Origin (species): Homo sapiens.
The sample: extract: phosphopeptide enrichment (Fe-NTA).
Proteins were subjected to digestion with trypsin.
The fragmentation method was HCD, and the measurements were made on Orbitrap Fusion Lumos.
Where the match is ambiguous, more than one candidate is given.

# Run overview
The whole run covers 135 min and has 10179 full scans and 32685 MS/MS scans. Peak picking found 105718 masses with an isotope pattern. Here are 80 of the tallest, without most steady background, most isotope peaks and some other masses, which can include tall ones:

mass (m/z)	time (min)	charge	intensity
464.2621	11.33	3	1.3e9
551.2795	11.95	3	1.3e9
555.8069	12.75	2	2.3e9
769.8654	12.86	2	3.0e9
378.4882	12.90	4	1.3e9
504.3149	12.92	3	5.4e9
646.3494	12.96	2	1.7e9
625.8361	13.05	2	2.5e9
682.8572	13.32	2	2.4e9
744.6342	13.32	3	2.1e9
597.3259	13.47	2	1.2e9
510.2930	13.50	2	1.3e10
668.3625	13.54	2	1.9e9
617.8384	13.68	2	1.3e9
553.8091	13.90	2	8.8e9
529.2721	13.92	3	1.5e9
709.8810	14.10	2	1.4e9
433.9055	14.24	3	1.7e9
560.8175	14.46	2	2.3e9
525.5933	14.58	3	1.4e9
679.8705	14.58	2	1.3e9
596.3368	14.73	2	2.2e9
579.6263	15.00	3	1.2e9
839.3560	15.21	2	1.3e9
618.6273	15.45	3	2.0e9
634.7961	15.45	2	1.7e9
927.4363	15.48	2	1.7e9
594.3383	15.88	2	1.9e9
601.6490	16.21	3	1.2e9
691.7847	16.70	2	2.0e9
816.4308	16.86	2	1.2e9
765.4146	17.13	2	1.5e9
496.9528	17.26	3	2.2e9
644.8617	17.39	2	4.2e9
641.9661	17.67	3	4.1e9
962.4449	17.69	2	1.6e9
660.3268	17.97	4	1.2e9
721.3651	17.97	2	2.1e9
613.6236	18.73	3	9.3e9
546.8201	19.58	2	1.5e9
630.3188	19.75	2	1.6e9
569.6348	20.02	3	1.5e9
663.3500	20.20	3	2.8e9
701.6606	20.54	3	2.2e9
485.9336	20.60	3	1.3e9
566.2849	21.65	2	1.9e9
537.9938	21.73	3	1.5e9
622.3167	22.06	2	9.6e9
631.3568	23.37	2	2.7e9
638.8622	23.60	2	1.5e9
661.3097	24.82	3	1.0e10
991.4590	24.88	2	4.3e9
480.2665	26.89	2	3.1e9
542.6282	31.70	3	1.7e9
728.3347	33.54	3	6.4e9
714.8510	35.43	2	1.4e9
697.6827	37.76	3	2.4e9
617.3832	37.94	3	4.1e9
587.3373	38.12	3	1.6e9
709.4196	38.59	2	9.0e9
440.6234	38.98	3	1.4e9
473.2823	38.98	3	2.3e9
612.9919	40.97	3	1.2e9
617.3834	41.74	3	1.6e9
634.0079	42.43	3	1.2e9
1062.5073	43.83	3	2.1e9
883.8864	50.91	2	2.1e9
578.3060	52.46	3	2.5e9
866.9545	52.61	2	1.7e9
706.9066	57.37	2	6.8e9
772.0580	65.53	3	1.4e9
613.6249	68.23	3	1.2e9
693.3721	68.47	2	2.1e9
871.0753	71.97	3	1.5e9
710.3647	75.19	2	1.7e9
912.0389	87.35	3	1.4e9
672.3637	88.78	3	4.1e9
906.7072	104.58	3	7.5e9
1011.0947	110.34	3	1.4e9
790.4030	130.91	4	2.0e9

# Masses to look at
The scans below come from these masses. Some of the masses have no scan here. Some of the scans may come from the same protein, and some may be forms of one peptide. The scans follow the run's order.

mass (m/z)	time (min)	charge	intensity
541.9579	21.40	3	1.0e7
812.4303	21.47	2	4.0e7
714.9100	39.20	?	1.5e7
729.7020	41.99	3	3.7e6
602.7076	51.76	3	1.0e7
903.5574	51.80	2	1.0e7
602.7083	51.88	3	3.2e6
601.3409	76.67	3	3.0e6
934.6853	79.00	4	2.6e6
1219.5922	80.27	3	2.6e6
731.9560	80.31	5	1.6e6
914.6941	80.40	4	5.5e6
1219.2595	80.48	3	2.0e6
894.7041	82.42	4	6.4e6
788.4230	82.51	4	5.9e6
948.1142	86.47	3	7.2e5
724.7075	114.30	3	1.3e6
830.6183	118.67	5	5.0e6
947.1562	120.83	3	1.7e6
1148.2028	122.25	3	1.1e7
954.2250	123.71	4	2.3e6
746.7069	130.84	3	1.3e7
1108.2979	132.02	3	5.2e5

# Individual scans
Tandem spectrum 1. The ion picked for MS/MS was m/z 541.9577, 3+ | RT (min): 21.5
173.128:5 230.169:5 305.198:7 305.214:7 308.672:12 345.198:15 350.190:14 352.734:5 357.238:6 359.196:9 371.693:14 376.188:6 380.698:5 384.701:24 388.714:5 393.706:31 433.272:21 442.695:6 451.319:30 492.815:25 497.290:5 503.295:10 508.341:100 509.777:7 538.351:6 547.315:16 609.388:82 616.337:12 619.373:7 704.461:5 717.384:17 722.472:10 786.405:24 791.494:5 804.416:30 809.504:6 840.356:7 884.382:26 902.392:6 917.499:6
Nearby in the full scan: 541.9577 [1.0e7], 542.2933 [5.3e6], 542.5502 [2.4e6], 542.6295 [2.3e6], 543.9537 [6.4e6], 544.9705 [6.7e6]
Sequence: [TMTpro]-QNS[Phospho]TSLTGK[TMTpro] (prob. 0.99)
Source protein: Myocardin-related transcription factor A (MRTFA, Q969V6)
Peak labels: 305.198 y3^2, 305.214 tag ion, 352.734 y4-18^2, 433.272 b1, 451.319 y1, 508.341 y2, 547.315 b2, 609.388 y3, 616.337 b3-98, 704.461 y4-18, 717.384 b4-98, 722.472 y4, 791.494 y5-18, 804.416 b5-98, 809.504 y5, 884.382 b5-18, 902.392 b5, 917.499 b6-98

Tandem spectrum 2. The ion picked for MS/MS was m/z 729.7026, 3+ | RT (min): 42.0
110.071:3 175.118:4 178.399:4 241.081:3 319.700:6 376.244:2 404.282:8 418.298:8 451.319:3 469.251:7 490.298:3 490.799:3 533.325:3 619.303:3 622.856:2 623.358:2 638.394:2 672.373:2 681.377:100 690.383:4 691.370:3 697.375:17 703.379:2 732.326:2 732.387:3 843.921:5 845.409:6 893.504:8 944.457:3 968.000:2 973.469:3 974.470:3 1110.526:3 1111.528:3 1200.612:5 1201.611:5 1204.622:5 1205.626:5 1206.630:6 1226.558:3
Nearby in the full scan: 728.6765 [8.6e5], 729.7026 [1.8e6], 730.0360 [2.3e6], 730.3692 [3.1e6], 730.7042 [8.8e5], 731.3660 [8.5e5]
Sequence: [TMTpro]-VPHLIDHQISS[Phospho]GENTR (prob. 0.45) or [TMTpro]-VPHLIDHQIS[Phospho]SGENTR (prob. 0.40) or [TMTpro]-VPHLIDHQISSGENT[Phospho]R (prob. 0.15)
Too few site-determining ions to place the modification firmly.
Source protein: SR-related and CTD-associated factor 8 (SCAF8, Q9UPN6)
Peak labels (top candidate): 110.071 imm. H, 175.118 y1, 319.700 b3^2, 376.244 b4^2, 404.282 b1, 490.298 b6^2, 490.799 b6^2 isotope, 622.856 b8^2, 623.358 b8^2 isotope, 638.394 b3, 732.326 y7-98, 845.409 y8-98, 973.469 y9-98, 974.470 y9-98 isotope, 1110.526 y10-98, 1111.528 y10-98 isotope

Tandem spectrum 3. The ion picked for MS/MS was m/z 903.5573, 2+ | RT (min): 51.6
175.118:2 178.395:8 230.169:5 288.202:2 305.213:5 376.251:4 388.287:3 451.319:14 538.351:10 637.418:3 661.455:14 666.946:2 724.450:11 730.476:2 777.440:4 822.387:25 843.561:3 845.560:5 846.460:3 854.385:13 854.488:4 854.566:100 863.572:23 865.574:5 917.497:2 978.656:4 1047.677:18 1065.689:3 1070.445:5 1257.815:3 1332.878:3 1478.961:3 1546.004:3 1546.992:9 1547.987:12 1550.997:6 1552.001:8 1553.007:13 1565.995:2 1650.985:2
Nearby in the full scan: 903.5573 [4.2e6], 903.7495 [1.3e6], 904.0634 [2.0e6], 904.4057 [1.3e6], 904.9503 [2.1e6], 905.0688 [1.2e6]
Sequence: [TMTpro]-AGK[TMTpro]LS[Phospho]PLK[TMTpro] (prob. 0.99)
Source protein: Histone-lysine N-methyltransferase 2A (KMT2A, Q03164) (or a close relative)
Peak labels: 305.213 tag ion, 376.251 b1, 451.319 y1, 661.455 y3, 666.946 y7-98^2, 730.476 y4-98, 843.561 y5-98, 854.566 prec-98^2, 865.574 b3, 978.656 b4, 1047.677 b5-98, 1257.815 b7-98, 1332.878 y7-98

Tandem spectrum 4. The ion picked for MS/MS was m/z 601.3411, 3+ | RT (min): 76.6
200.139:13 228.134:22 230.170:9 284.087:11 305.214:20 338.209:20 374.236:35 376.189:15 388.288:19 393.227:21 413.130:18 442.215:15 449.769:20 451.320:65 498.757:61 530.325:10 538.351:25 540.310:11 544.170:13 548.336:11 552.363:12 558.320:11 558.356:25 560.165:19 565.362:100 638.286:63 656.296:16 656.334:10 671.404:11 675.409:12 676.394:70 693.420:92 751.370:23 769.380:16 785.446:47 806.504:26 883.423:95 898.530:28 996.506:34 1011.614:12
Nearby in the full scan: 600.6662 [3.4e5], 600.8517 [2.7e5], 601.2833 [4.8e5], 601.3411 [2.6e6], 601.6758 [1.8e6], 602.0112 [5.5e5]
Sequence: [TMTpro]-S[Phospho]PSLNLLQNK[TMTpro] (prob. 0.99)
Source protein: Receptor-interacting serine/threonine-protein kinase 2 (RIPK2, O43353)
Peak labels: 200.139 internal-LN-28, 228.134 internal-LN, 305.214 tag ion, 451.320 y1, 548.336 y2-17, 558.320 b3-98, 565.362 y2, 638.286 b3-18, 656.296 b3, 671.404 b4-98, 675.409 y3-18, 676.394 y3-17, 693.420 y3, 751.370 b4-18, 769.380 b4, 785.446 b5-98, 806.504 y4, 883.423 b5, 898.530 b6-98, 996.506 b6, 1011.614 b7-98

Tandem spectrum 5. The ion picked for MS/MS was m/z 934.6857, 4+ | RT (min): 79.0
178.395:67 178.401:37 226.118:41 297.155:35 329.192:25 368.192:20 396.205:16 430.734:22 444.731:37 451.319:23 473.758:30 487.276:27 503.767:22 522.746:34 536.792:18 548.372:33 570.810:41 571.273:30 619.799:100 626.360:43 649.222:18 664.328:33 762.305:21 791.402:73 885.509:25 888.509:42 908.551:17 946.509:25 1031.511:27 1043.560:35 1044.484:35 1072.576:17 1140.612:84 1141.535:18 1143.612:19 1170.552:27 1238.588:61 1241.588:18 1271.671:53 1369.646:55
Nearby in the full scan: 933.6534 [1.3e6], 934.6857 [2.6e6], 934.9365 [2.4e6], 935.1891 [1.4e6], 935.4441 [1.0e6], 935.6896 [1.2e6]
Sequence: [TMTpro]-TVC[Carbamidomethyl]GS[Phospho]PLAAQPS[Phospho]PSAELPQAAPPPPGS[Phospho]PSLPGR (prob. 0.50) or [TMTpro]-TVC[Carbamidomethyl]GS[Phospho]PLAAQPSPS[Phospho]AELPQAAPPPPGS[Phospho]PSLPGR (prob. 0.15) or [TMTpro]-T[Phospho]VC[Carbamidomethyl]GSPLAAQPS[Phospho]PSAELPQAAPPPPGS[Phospho]PSLPGR (prob. 0.15)
Too few site-determining ions to place the modification firmly.
Source protein: Myocardin-related transcription factor A (MRTFA, Q969V6), if the peptide is right
Peak labels (top candidate): 226.118 internal-QP, 297.155 internal-AQP, 329.192 y3, 368.192 internal-AAQP, 473.758 y10-98^2, 522.746 y10^2, 570.810 y12-98^2, 571.273 y11^2, 619.799 y12^2, 626.360 y6, 649.222 internal-PS[Phospho]PSAE, 791.402 b5-98, 946.509 y10-98, 1043.560 y11-98, 1044.484 y10, 1072.576 b8-98, 1140.612 y12-98, 1141.535 y11, 1143.612 b9-98, 1170.552 b8, 1238.588 y12, 1241.588 b9, 1271.671 b10-98, 1369.646 b10

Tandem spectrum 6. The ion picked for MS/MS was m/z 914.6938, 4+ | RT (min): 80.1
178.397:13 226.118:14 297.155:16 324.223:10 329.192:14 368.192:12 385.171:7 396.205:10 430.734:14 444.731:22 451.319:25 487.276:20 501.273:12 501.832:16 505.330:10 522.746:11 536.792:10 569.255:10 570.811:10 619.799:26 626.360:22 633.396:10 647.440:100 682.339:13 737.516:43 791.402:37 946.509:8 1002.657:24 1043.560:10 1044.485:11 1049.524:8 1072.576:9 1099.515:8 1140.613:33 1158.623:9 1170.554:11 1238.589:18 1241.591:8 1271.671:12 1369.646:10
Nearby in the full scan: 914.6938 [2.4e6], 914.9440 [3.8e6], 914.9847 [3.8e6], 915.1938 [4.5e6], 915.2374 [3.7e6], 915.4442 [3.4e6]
Sequence: [TMTpro]-TVC[Carbamidomethyl]GS[Phospho]PLAAQPSPSAELPQAAPPPPGS[Phospho]PSLPGR (prob. 0.90)
Source protein: Myocardin-related transcription factor A (MRTFA, Q969V6)
Peak labels: 297.155 internal-AQP, 329.192 y3, 368.192 internal-AAQP, 385.171 internal-PSAE, 505.330 b2, 522.746 y10^2, 569.255 internal-PSPSAE, 570.811 y12-98^2, 619.799 y12^2, 626.360 y6, 791.402 b5-98, 946.509 y10-98, 1043.560 y11-98, 1044.485 y10, 1072.576 b8-98, 1099.515 b7, 1140.613 y12-98, 1170.554 b8, 1238.589 y12, 1241.591 b9, 1271.671 b10-98, 1369.646 b10

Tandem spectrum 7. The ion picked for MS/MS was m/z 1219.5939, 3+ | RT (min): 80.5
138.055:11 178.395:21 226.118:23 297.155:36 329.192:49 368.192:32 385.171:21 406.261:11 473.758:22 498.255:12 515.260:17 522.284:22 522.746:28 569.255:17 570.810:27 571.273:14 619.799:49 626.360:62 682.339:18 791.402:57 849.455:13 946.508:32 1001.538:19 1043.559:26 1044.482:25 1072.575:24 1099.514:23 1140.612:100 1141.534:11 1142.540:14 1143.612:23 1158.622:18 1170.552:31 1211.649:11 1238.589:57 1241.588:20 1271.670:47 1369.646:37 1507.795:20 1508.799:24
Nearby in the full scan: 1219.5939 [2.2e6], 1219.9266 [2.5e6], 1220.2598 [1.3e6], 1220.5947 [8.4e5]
Sequence: [TMTpro]-TVC[Carbamidomethyl]GS[Phospho]PLAAQPSPSAELPQAAPPPPGS[Phospho]PSLPGR at M+1 (prob. 0.90)
Source protein: Myocardin-related transcription factor A (MRTFA, Q969V6)
Peak labels: 226.118 internal-QP, 297.155 internal-AQP, 329.192 y3, 368.192 internal-AAQP, 385.171 internal-PSAE, 406.261 b1, 473.758 y10-98^2, 498.255 internal-PSAEL, 522.284 y11-98^2, 522.746 y10^2, 569.255 internal-PSPSAE, 570.810 y12-98^2, 571.273 y11^2, 619.799 y12^2, 626.360 y6, 791.402 b5-98, 849.455 y9-98, 946.508 y10-98, 1001.538 b7-98, 1043.559 y11-98, 1044.482 y10, 1072.575 b8-98, 1099.514 b7, 1140.612 y12-98, 1141.534 y11, 1142.540 y11 isotope, 1143.612 b9-98, 1170.552 b8, 1211.649 y13-98, 1238.589 y12, 1241.588 b9, 1271.670 b10-98, 1369.646 b10, 1507.795 y16-98, 1508.799 y16-98 isotope

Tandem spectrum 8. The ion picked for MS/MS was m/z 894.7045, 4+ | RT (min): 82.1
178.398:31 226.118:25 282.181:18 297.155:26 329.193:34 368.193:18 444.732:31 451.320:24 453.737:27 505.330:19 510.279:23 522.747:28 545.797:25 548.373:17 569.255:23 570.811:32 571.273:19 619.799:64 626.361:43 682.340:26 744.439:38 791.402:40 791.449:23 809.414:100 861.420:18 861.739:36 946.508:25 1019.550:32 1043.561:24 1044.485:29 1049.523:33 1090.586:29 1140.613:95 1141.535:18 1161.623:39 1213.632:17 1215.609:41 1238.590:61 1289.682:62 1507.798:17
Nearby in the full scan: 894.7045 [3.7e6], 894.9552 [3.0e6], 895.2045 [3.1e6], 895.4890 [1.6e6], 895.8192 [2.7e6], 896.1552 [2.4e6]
Compared with scan 6, the neutral mass is about 79.96 Da lighter. The peaks in common include that scan's b2, y3, y6, y10, y10^2, y12 and y12^2. Shifted by that mass: scan 6's b7 to 1019.550, b8 to 1090.586, b9 to 1161.623, b10 to 1289.682.
Sequence: [TMTpro]-TVC[Carbamidomethyl]GSPLAAQPSPSAELPQAAPPPPGS[Phospho]PSLPGR (prob. 0.90)
Source protein: Myocardin-related transcription factor A (MRTFA, Q969V6)
Peak labels: 226.118 internal-QP, 282.181 internal-PLA, 297.155 internal-AQP, 329.193 y3, 368.193 internal-AAQP, 505.330 b2, 522.747 y10^2, 569.255 internal-PSPSAE, 570.811 y12-98^2, 571.273 y11^2, 619.799 y12^2, 626.361 y6, 791.402 b5-18, 809.414 b5, 946.508 y10-98, 1019.550 b7, 1043.561 y11-98, 1044.485 y10, 1090.586 b8, 1140.613 y12-98, 1141.535 y11, 1161.623 b9, 1238.590 y12, 1289.682 b10, 1507.798 y16-98

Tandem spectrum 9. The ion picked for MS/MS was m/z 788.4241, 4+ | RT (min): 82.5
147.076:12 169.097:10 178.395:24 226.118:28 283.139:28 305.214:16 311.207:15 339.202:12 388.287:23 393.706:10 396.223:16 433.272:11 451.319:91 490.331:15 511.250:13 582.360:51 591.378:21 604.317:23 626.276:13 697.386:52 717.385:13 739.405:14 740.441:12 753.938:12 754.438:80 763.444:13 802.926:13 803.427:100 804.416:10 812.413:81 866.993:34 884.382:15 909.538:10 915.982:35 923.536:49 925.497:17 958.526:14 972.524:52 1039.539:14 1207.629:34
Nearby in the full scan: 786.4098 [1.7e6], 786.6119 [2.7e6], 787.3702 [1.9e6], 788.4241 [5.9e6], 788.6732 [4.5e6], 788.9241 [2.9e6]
Sequence: [TMTpro]-QNS[Phospho]TSLTGK[TMTpro]PGALPANLDDMK[TMTpro] (prob. 0.75) or [TMTpro]-QNST[Phospho]SLTGK[TMTpro]PGALPANLDDMK[TMTpro] (prob. 0.10) or [TMTpro]-QNSTS[Phospho]LTGK[TMTpro]PGALPANLDDMK[TMTpro] (prob. 0.10)
Too few site-determining ions to place the modification firmly.
Source protein: Myocardin-related transcription factor A (MRTFA, Q969V6)
Peak labels (top candidate): 169.097 internal-PA, 226.118 internal-PGA, 283.139 internal-PAN, 305.214 tag ion, 339.202 internal-PGAL, 396.223 internal-LPAN, 433.272 b1, 451.319 y1, 490.331 internal-GK[TMTpro], 511.250 internal-PANLD, 582.360 y2, 591.378 internal-TGK[TMTpro], 604.317 y8^2, 626.276 internal-PANLDD, 697.386 y3, 717.385 b4-98, 754.438 b9-98^2, 803.427 b9^2, 804.416 b5-98, 812.413 y4, 866.993 b12-98^2, 884.382 b5-18, 915.982 b12^2, 923.536 b13-98^2, 925.497 y5, 972.524 b13^2, 1039.539 y6, 1207.629 y8

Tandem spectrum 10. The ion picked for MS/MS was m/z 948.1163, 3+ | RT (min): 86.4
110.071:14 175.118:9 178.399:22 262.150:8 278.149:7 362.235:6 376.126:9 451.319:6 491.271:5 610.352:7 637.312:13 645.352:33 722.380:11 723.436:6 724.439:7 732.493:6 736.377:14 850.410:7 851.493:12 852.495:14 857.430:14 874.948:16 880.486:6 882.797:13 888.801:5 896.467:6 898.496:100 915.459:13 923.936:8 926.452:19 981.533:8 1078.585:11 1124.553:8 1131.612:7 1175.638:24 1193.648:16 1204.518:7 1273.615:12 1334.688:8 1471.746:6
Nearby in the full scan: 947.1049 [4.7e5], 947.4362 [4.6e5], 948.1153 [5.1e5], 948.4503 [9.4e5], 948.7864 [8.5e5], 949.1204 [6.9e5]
Sequence: [TMTpro]-GPGEPDS[Phospho]PTPLHPPT[Phospho]PPILSTDR (prob. 0.90) or [TMTpro]-GPGEPDSPT[Phospho]PLHPPT[Phospho]PPILSTDR (prob. 0.05)
Too few site-determining ions to place the modification firmly.
Source protein: Histone-lysine N-methyltransferase 2A (KMT2A, Q03164)
Peak labels (top candidate): 110.071 imm. H, 175.118 y1, 362.235 b1, 376.126 internal-PPT[Phospho], 491.271 y9-98^2, 637.312 y11^2, 645.352 b4, 736.377 b12-98^2, 857.430 b6, 880.486 y8-18, 898.496 y8, 915.459 prec-98^3, 923.936 b15-98^2, 926.452 b7-98, 981.533 y9-98, 1078.585 y10-98, 1124.553 b9-98, 1175.638 y11-98, 1204.518 b9-18, 1273.615 y11, 1334.688 b11-98, 1471.746 b12-98

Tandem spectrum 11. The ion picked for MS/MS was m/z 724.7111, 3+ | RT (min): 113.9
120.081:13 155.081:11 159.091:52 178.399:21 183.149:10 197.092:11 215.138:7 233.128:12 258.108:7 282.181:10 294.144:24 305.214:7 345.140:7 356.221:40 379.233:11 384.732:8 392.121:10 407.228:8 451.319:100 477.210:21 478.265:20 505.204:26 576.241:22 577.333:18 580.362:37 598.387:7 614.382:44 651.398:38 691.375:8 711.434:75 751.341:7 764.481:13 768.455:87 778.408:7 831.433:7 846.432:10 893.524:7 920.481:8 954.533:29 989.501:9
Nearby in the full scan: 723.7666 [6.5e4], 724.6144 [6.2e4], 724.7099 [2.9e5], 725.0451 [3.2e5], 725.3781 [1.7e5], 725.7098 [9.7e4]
Sequence: [Acetyl]-AT[Phospho]PLAVNSAASLWGPYK[TMTpro] (prob. 0.90)
Source protein: Nuclear pore complex protein Nup205 (NUP205, Q92621)
Peak labels: 155.081 internal-GP, 159.091 imm. W, 197.092 b2-98, 282.181 internal-PLA, 294.144 b3-98, 305.214 tag ion, 356.221 y3^2, 384.732 y4^2, 392.121 b3, 407.228 b4-98, 451.319 y1, 477.210 a4, 478.265 b5-98, 505.204 b4, 576.241 b5, 577.333 b6-98, 614.382 y2, 691.375 b7-98, 711.434 y3, 768.455 y4, 778.408 b8-98, 920.481 b10-98, 954.533 y5

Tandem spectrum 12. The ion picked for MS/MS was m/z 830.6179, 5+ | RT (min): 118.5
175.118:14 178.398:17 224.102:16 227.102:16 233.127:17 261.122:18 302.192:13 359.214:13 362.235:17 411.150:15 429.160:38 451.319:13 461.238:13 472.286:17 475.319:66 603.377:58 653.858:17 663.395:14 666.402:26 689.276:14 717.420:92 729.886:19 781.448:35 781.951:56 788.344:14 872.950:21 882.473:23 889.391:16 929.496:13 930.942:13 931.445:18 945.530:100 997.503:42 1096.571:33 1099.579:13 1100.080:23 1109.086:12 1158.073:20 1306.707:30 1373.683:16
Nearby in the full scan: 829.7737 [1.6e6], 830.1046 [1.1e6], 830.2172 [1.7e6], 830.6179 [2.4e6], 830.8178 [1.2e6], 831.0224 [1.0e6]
Sequence: [TMTpro]-GIQNIDPESDPYVTPGSVLGGTATS[Phospho]PIVDTDHQLLR at M+2 (prob. 0.70) or [TMTpro]-GIQNIDPESDPYVTPGSVLGGT[Phospho]ATSPIVDTDHQLLR at M+2 (prob. 0.05) or [TMTpro]-GIQNIDPESDPYVTPGSVLGGTAT[Phospho]SPIVDTDHQLLR at M+2 (prob. 0.05)
Too few site-determining ions to place the modification firmly.
Source protein: Trinucleotide repeat-containing gene 6B protein (TNRC6B, Q9UPQ9), if the peptide is right
Peak labels (top candidate): 175.118 y1, 227.102 internal-PE, 233.127 internal-PY-28, 261.122 internal-PY, 362.235 b1, 429.160 internal-DPES, 461.238 internal-PYVT, 475.319 b2, 603.377 b3, 653.858 y11^2, 666.402 y5, 689.276 internal-PESDPY, 717.420 b4, 882.473 y7, 930.942 y17^2, 931.445 y17^2 isotope, 945.530 b6, 997.503 y8, 1096.571 y9, 1306.707 y11, 1373.683 b10

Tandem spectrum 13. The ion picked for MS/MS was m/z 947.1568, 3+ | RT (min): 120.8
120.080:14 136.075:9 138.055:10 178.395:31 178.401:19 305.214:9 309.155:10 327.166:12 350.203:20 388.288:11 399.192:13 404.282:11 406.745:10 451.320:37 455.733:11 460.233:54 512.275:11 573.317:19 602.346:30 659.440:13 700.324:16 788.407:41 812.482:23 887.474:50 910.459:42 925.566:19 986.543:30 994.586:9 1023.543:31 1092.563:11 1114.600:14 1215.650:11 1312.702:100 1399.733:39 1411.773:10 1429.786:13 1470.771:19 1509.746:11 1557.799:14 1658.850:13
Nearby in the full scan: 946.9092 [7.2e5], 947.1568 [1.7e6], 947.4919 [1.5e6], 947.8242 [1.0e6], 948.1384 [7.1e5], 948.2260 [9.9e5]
Sequence: [TMTpro]-VS[Phospho]EPLLSATSASPTQVVSQLPMGR (prob. 0.99)
Source protein: Myocardin-related transcription factor A (MRTFA, Q969V6)
Peak labels: 305.214 tag ion, 309.155 internal-PTQ-18, 327.166 internal-PTQ, 404.282 b1, 460.233 y4, 573.317 y5, 602.346 b3-98, 700.324 b3, 788.407 y7, 812.482 b5-98, 887.474 y8, 910.459 b5, 925.566 b6-98, 986.543 y9, 1023.543 b6, 1092.563 b7-18, 1114.600 y10, 1215.650 y11, 1312.702 y12, 1399.733 y13, 1429.786 b12-98, 1470.771 y14, 1509.746 b12-18, 1557.799 y15, 1658.850 y16

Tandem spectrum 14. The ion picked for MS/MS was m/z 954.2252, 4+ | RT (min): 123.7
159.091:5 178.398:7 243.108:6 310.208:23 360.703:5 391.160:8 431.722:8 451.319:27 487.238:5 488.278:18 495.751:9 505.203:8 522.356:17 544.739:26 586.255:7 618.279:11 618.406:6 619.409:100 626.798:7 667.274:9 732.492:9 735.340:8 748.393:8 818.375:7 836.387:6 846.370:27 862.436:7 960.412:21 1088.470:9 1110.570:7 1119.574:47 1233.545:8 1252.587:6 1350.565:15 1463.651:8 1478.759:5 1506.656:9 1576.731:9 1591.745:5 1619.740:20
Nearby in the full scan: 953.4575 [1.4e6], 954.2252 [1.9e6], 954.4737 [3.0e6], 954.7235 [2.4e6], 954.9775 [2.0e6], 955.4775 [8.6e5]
Sequence: [TMTpro]-GGS[Phospho]PYNQFDIIPGDTLGGHTGPAGDSWLPAK[TMTpro] (prob. 0.90)
Source protein: Trinucleotide repeat-containing gene 6B protein (TNRC6B, Q9UPQ9)
Peak labels: 159.091 imm. W, 243.108 internal-NQ, 310.208 y3^2, 391.160 internal-QFD, 451.319 y1, 488.278 b3-98, 505.203 internal-NQFD, 522.356 y2, 586.255 b3, 619.409 y3, 732.492 y4, 748.393 b5-98, 818.375 a5, 846.370 b5, 862.436 b6-98, 960.412 b6, 1088.470 b7, 1110.570 y20-18^2, 1119.574 y20^2, 1252.587 b9-98, 1350.565 b9, 1463.651 b10, 1478.759 b11-98, 1576.731 b11

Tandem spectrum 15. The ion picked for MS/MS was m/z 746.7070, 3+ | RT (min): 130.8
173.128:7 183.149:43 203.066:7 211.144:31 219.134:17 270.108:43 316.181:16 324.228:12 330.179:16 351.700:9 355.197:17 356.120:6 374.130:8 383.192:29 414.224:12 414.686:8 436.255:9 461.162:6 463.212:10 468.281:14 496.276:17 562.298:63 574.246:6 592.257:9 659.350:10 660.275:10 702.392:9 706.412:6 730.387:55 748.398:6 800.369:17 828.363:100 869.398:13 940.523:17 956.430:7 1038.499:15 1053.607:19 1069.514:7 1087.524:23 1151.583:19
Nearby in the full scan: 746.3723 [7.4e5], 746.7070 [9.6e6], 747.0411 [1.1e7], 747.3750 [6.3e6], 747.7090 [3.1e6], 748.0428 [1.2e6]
Sequence: [TMTpro]-MGS[Phospho]PAPLLPGDLLGGGSDSI (prob. 0.90)
Source protein: Trinucleotide repeat-containing gene 6B protein (TNRC6B, Q9UPQ9)
Peak labels: 183.149 internal-PL-28, 203.066 internal-SD, 211.144 internal-PL, 219.134 y2, 270.108 internal-PGD, 324.228 internal-PLL, 383.192 internal-LPGD, 436.255 b1, 496.276 internal-PGDLL, 562.298 b3-98, 574.246 y7-18, 592.257 y7, 659.350 b4-98, 660.275 b3, 730.387 b5-98, 800.369 a5, 828.363 b5, 940.523 b7-98, 1038.499 b7, 1053.607 b8-98, 1069.514 y12-18, 1087.524 y12, 1151.583 b8

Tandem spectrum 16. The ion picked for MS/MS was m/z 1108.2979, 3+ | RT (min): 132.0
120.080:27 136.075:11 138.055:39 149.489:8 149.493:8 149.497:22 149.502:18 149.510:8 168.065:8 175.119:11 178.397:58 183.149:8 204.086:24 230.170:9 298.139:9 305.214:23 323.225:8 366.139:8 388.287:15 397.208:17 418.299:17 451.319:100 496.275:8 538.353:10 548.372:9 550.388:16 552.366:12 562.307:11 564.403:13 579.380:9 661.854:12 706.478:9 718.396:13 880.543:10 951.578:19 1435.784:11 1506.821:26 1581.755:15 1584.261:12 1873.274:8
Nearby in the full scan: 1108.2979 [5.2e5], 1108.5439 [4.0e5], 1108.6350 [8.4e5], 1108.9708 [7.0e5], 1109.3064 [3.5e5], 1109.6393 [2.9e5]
Sequence: [TMTpro]-LS[Phospho]TGPALVAAGLAPAEVVVATVASSGVVK[TMTpro] (prob. 0.60) or [TMTpro]-LST[Phospho]GPALVAAGLAPAEVVVATVASSGVVK[TMTpro] (prob. 0.30)
Too few site-determining ions to place the modification firmly.
Source protein: Myocardin-related transcription factor A (MRTFA, Q969V6)
Peak labels (top candidate): 298.139 internal-PAE, 305.214 tag ion, 397.208 internal-PAEV, 418.299 b1, 451.319 y1, 496.275 internal-PAEVV, 550.388 y2, 706.478 y4, 880.543 y6, 951.578 y7, 1435.784 b12, 1506.821 b13

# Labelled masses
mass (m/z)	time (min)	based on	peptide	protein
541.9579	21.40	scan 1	[TMTpro]-QNS[Phospho]TSLTGK[TMTpro]	MRTFA
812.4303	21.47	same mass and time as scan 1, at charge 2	[TMTpro]-QNS[Phospho]TSLTGK[TMTpro]	MRTFA
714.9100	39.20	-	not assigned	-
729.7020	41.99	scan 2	[TMTpro]-VPHLIDHQISS[Phospho]GENTR (site uncertain)	SCAF8
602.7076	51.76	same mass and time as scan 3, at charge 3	[TMTpro]-AGK[TMTpro]LS[Phospho]PLK[TMTpro]	KMT2A (or a close relative)
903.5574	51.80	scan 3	[TMTpro]-AGK[TMTpro]LS[Phospho]PLK[TMTpro]	KMT2A (or a close relative)
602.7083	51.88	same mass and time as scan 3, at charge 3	[TMTpro]-AGK[TMTpro]LS[Phospho]PLK[TMTpro]	KMT2A (or a close relative)
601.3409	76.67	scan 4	[TMTpro]-S[Phospho]PSLNLLQNK[TMTpro]	RIPK2
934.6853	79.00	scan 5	[TMTpro]-TVC[Carbamidomethyl]GS[Phospho]PLAAQPS[Phospho]PSAELPQAAPPPPGS[Phospho]PSLPGR (only a guess)	MRTFA, if the peptide is right
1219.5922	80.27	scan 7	[TMTpro]-TVC[Carbamidomethyl]GS[Phospho]PLAAQPSPSAELPQAAPPPPGS[Phospho]PSLPGR at M+1	MRTFA
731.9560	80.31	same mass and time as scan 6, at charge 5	[TMTpro]-TVC[Carbamidomethyl]GS[Phospho]PLAAQPSPSAELPQAAPPPPGS[Phospho]PSLPGR	MRTFA
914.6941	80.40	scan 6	[TMTpro]-TVC[Carbamidomethyl]GS[Phospho]PLAAQPSPSAELPQAAPPPPGS[Phospho]PSLPGR	MRTFA
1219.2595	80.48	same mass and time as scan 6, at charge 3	[TMTpro]-TVC[Carbamidomethyl]GS[Phospho]PLAAQPSPSAELPQAAPPPPGS[Phospho]PSLPGR	MRTFA
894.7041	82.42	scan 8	[TMTpro]-TVC[Carbamidomethyl]GSPLAAQPSPSAELPQAAPPPPGS[Phospho]PSLPGR	MRTFA
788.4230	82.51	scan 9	[TMTpro]-QNS[Phospho]TSLTGK[TMTpro]PGALPANLDDMK[TMTpro] (site uncertain)	MRTFA
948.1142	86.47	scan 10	[TMTpro]-GPGEPDS[Phospho]PTPLHPPT[Phospho]PPILSTDR (site uncertain)	KMT2A
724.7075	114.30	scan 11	[Acetyl]-AT[Phospho]PLAVNSAASLWGPYK[TMTpro]	NUP205
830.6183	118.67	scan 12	[TMTpro]-GIQNIDPESDPYVTPGSVLGGTATS[Phospho]PIVDTDHQLLR at M+2 (uncertain)	TNRC6B, if the peptide is right
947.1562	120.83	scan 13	[TMTpro]-VS[Phospho]EPLLSATSASPTQVVSQLPMGR	MRTFA
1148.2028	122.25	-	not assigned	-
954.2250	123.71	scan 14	[TMTpro]-GGS[Phospho]PYNQFDIIPGDTLGGHTGPAGDSWLPAK[TMTpro]	TNRC6B
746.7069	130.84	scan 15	[TMTpro]-MGS[Phospho]PAPLLPGDLLGGGSDSI	TNRC6B
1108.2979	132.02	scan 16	[TMTpro]-LS[Phospho]TGPALVAAGLAPAEVVVATVASSGVVK[TMTpro] (site uncertain)	MRTFA

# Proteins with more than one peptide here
- Scans 1, 6, 7, 8, 9, 13 and 16: 5 peptides of Myocardin-related transcription factor A (MRTFA, Q969V6). These scans cover residues 145-168, 331-351, 415-443 and 781-813 of its 931 residues. Scan 5 may belong here too.
- Scans 3 and 10: 2 peptides of Histone-lysine N-methyltransferase 2A (KMT2A, Q03164). These scans cover residues 275-282 and 1831-1853 of its 3969 residues. 1 of the peptides could also come from a close relative.
- Scans 14 and 15: 2 peptides of Trinucleotide repeat-containing gene 6B protein (TNRC6B, Q9UPQ9). These scans cover residues 1430-1460 and 1814-1833 of its 1833 residues. Scan 12 may belong here too.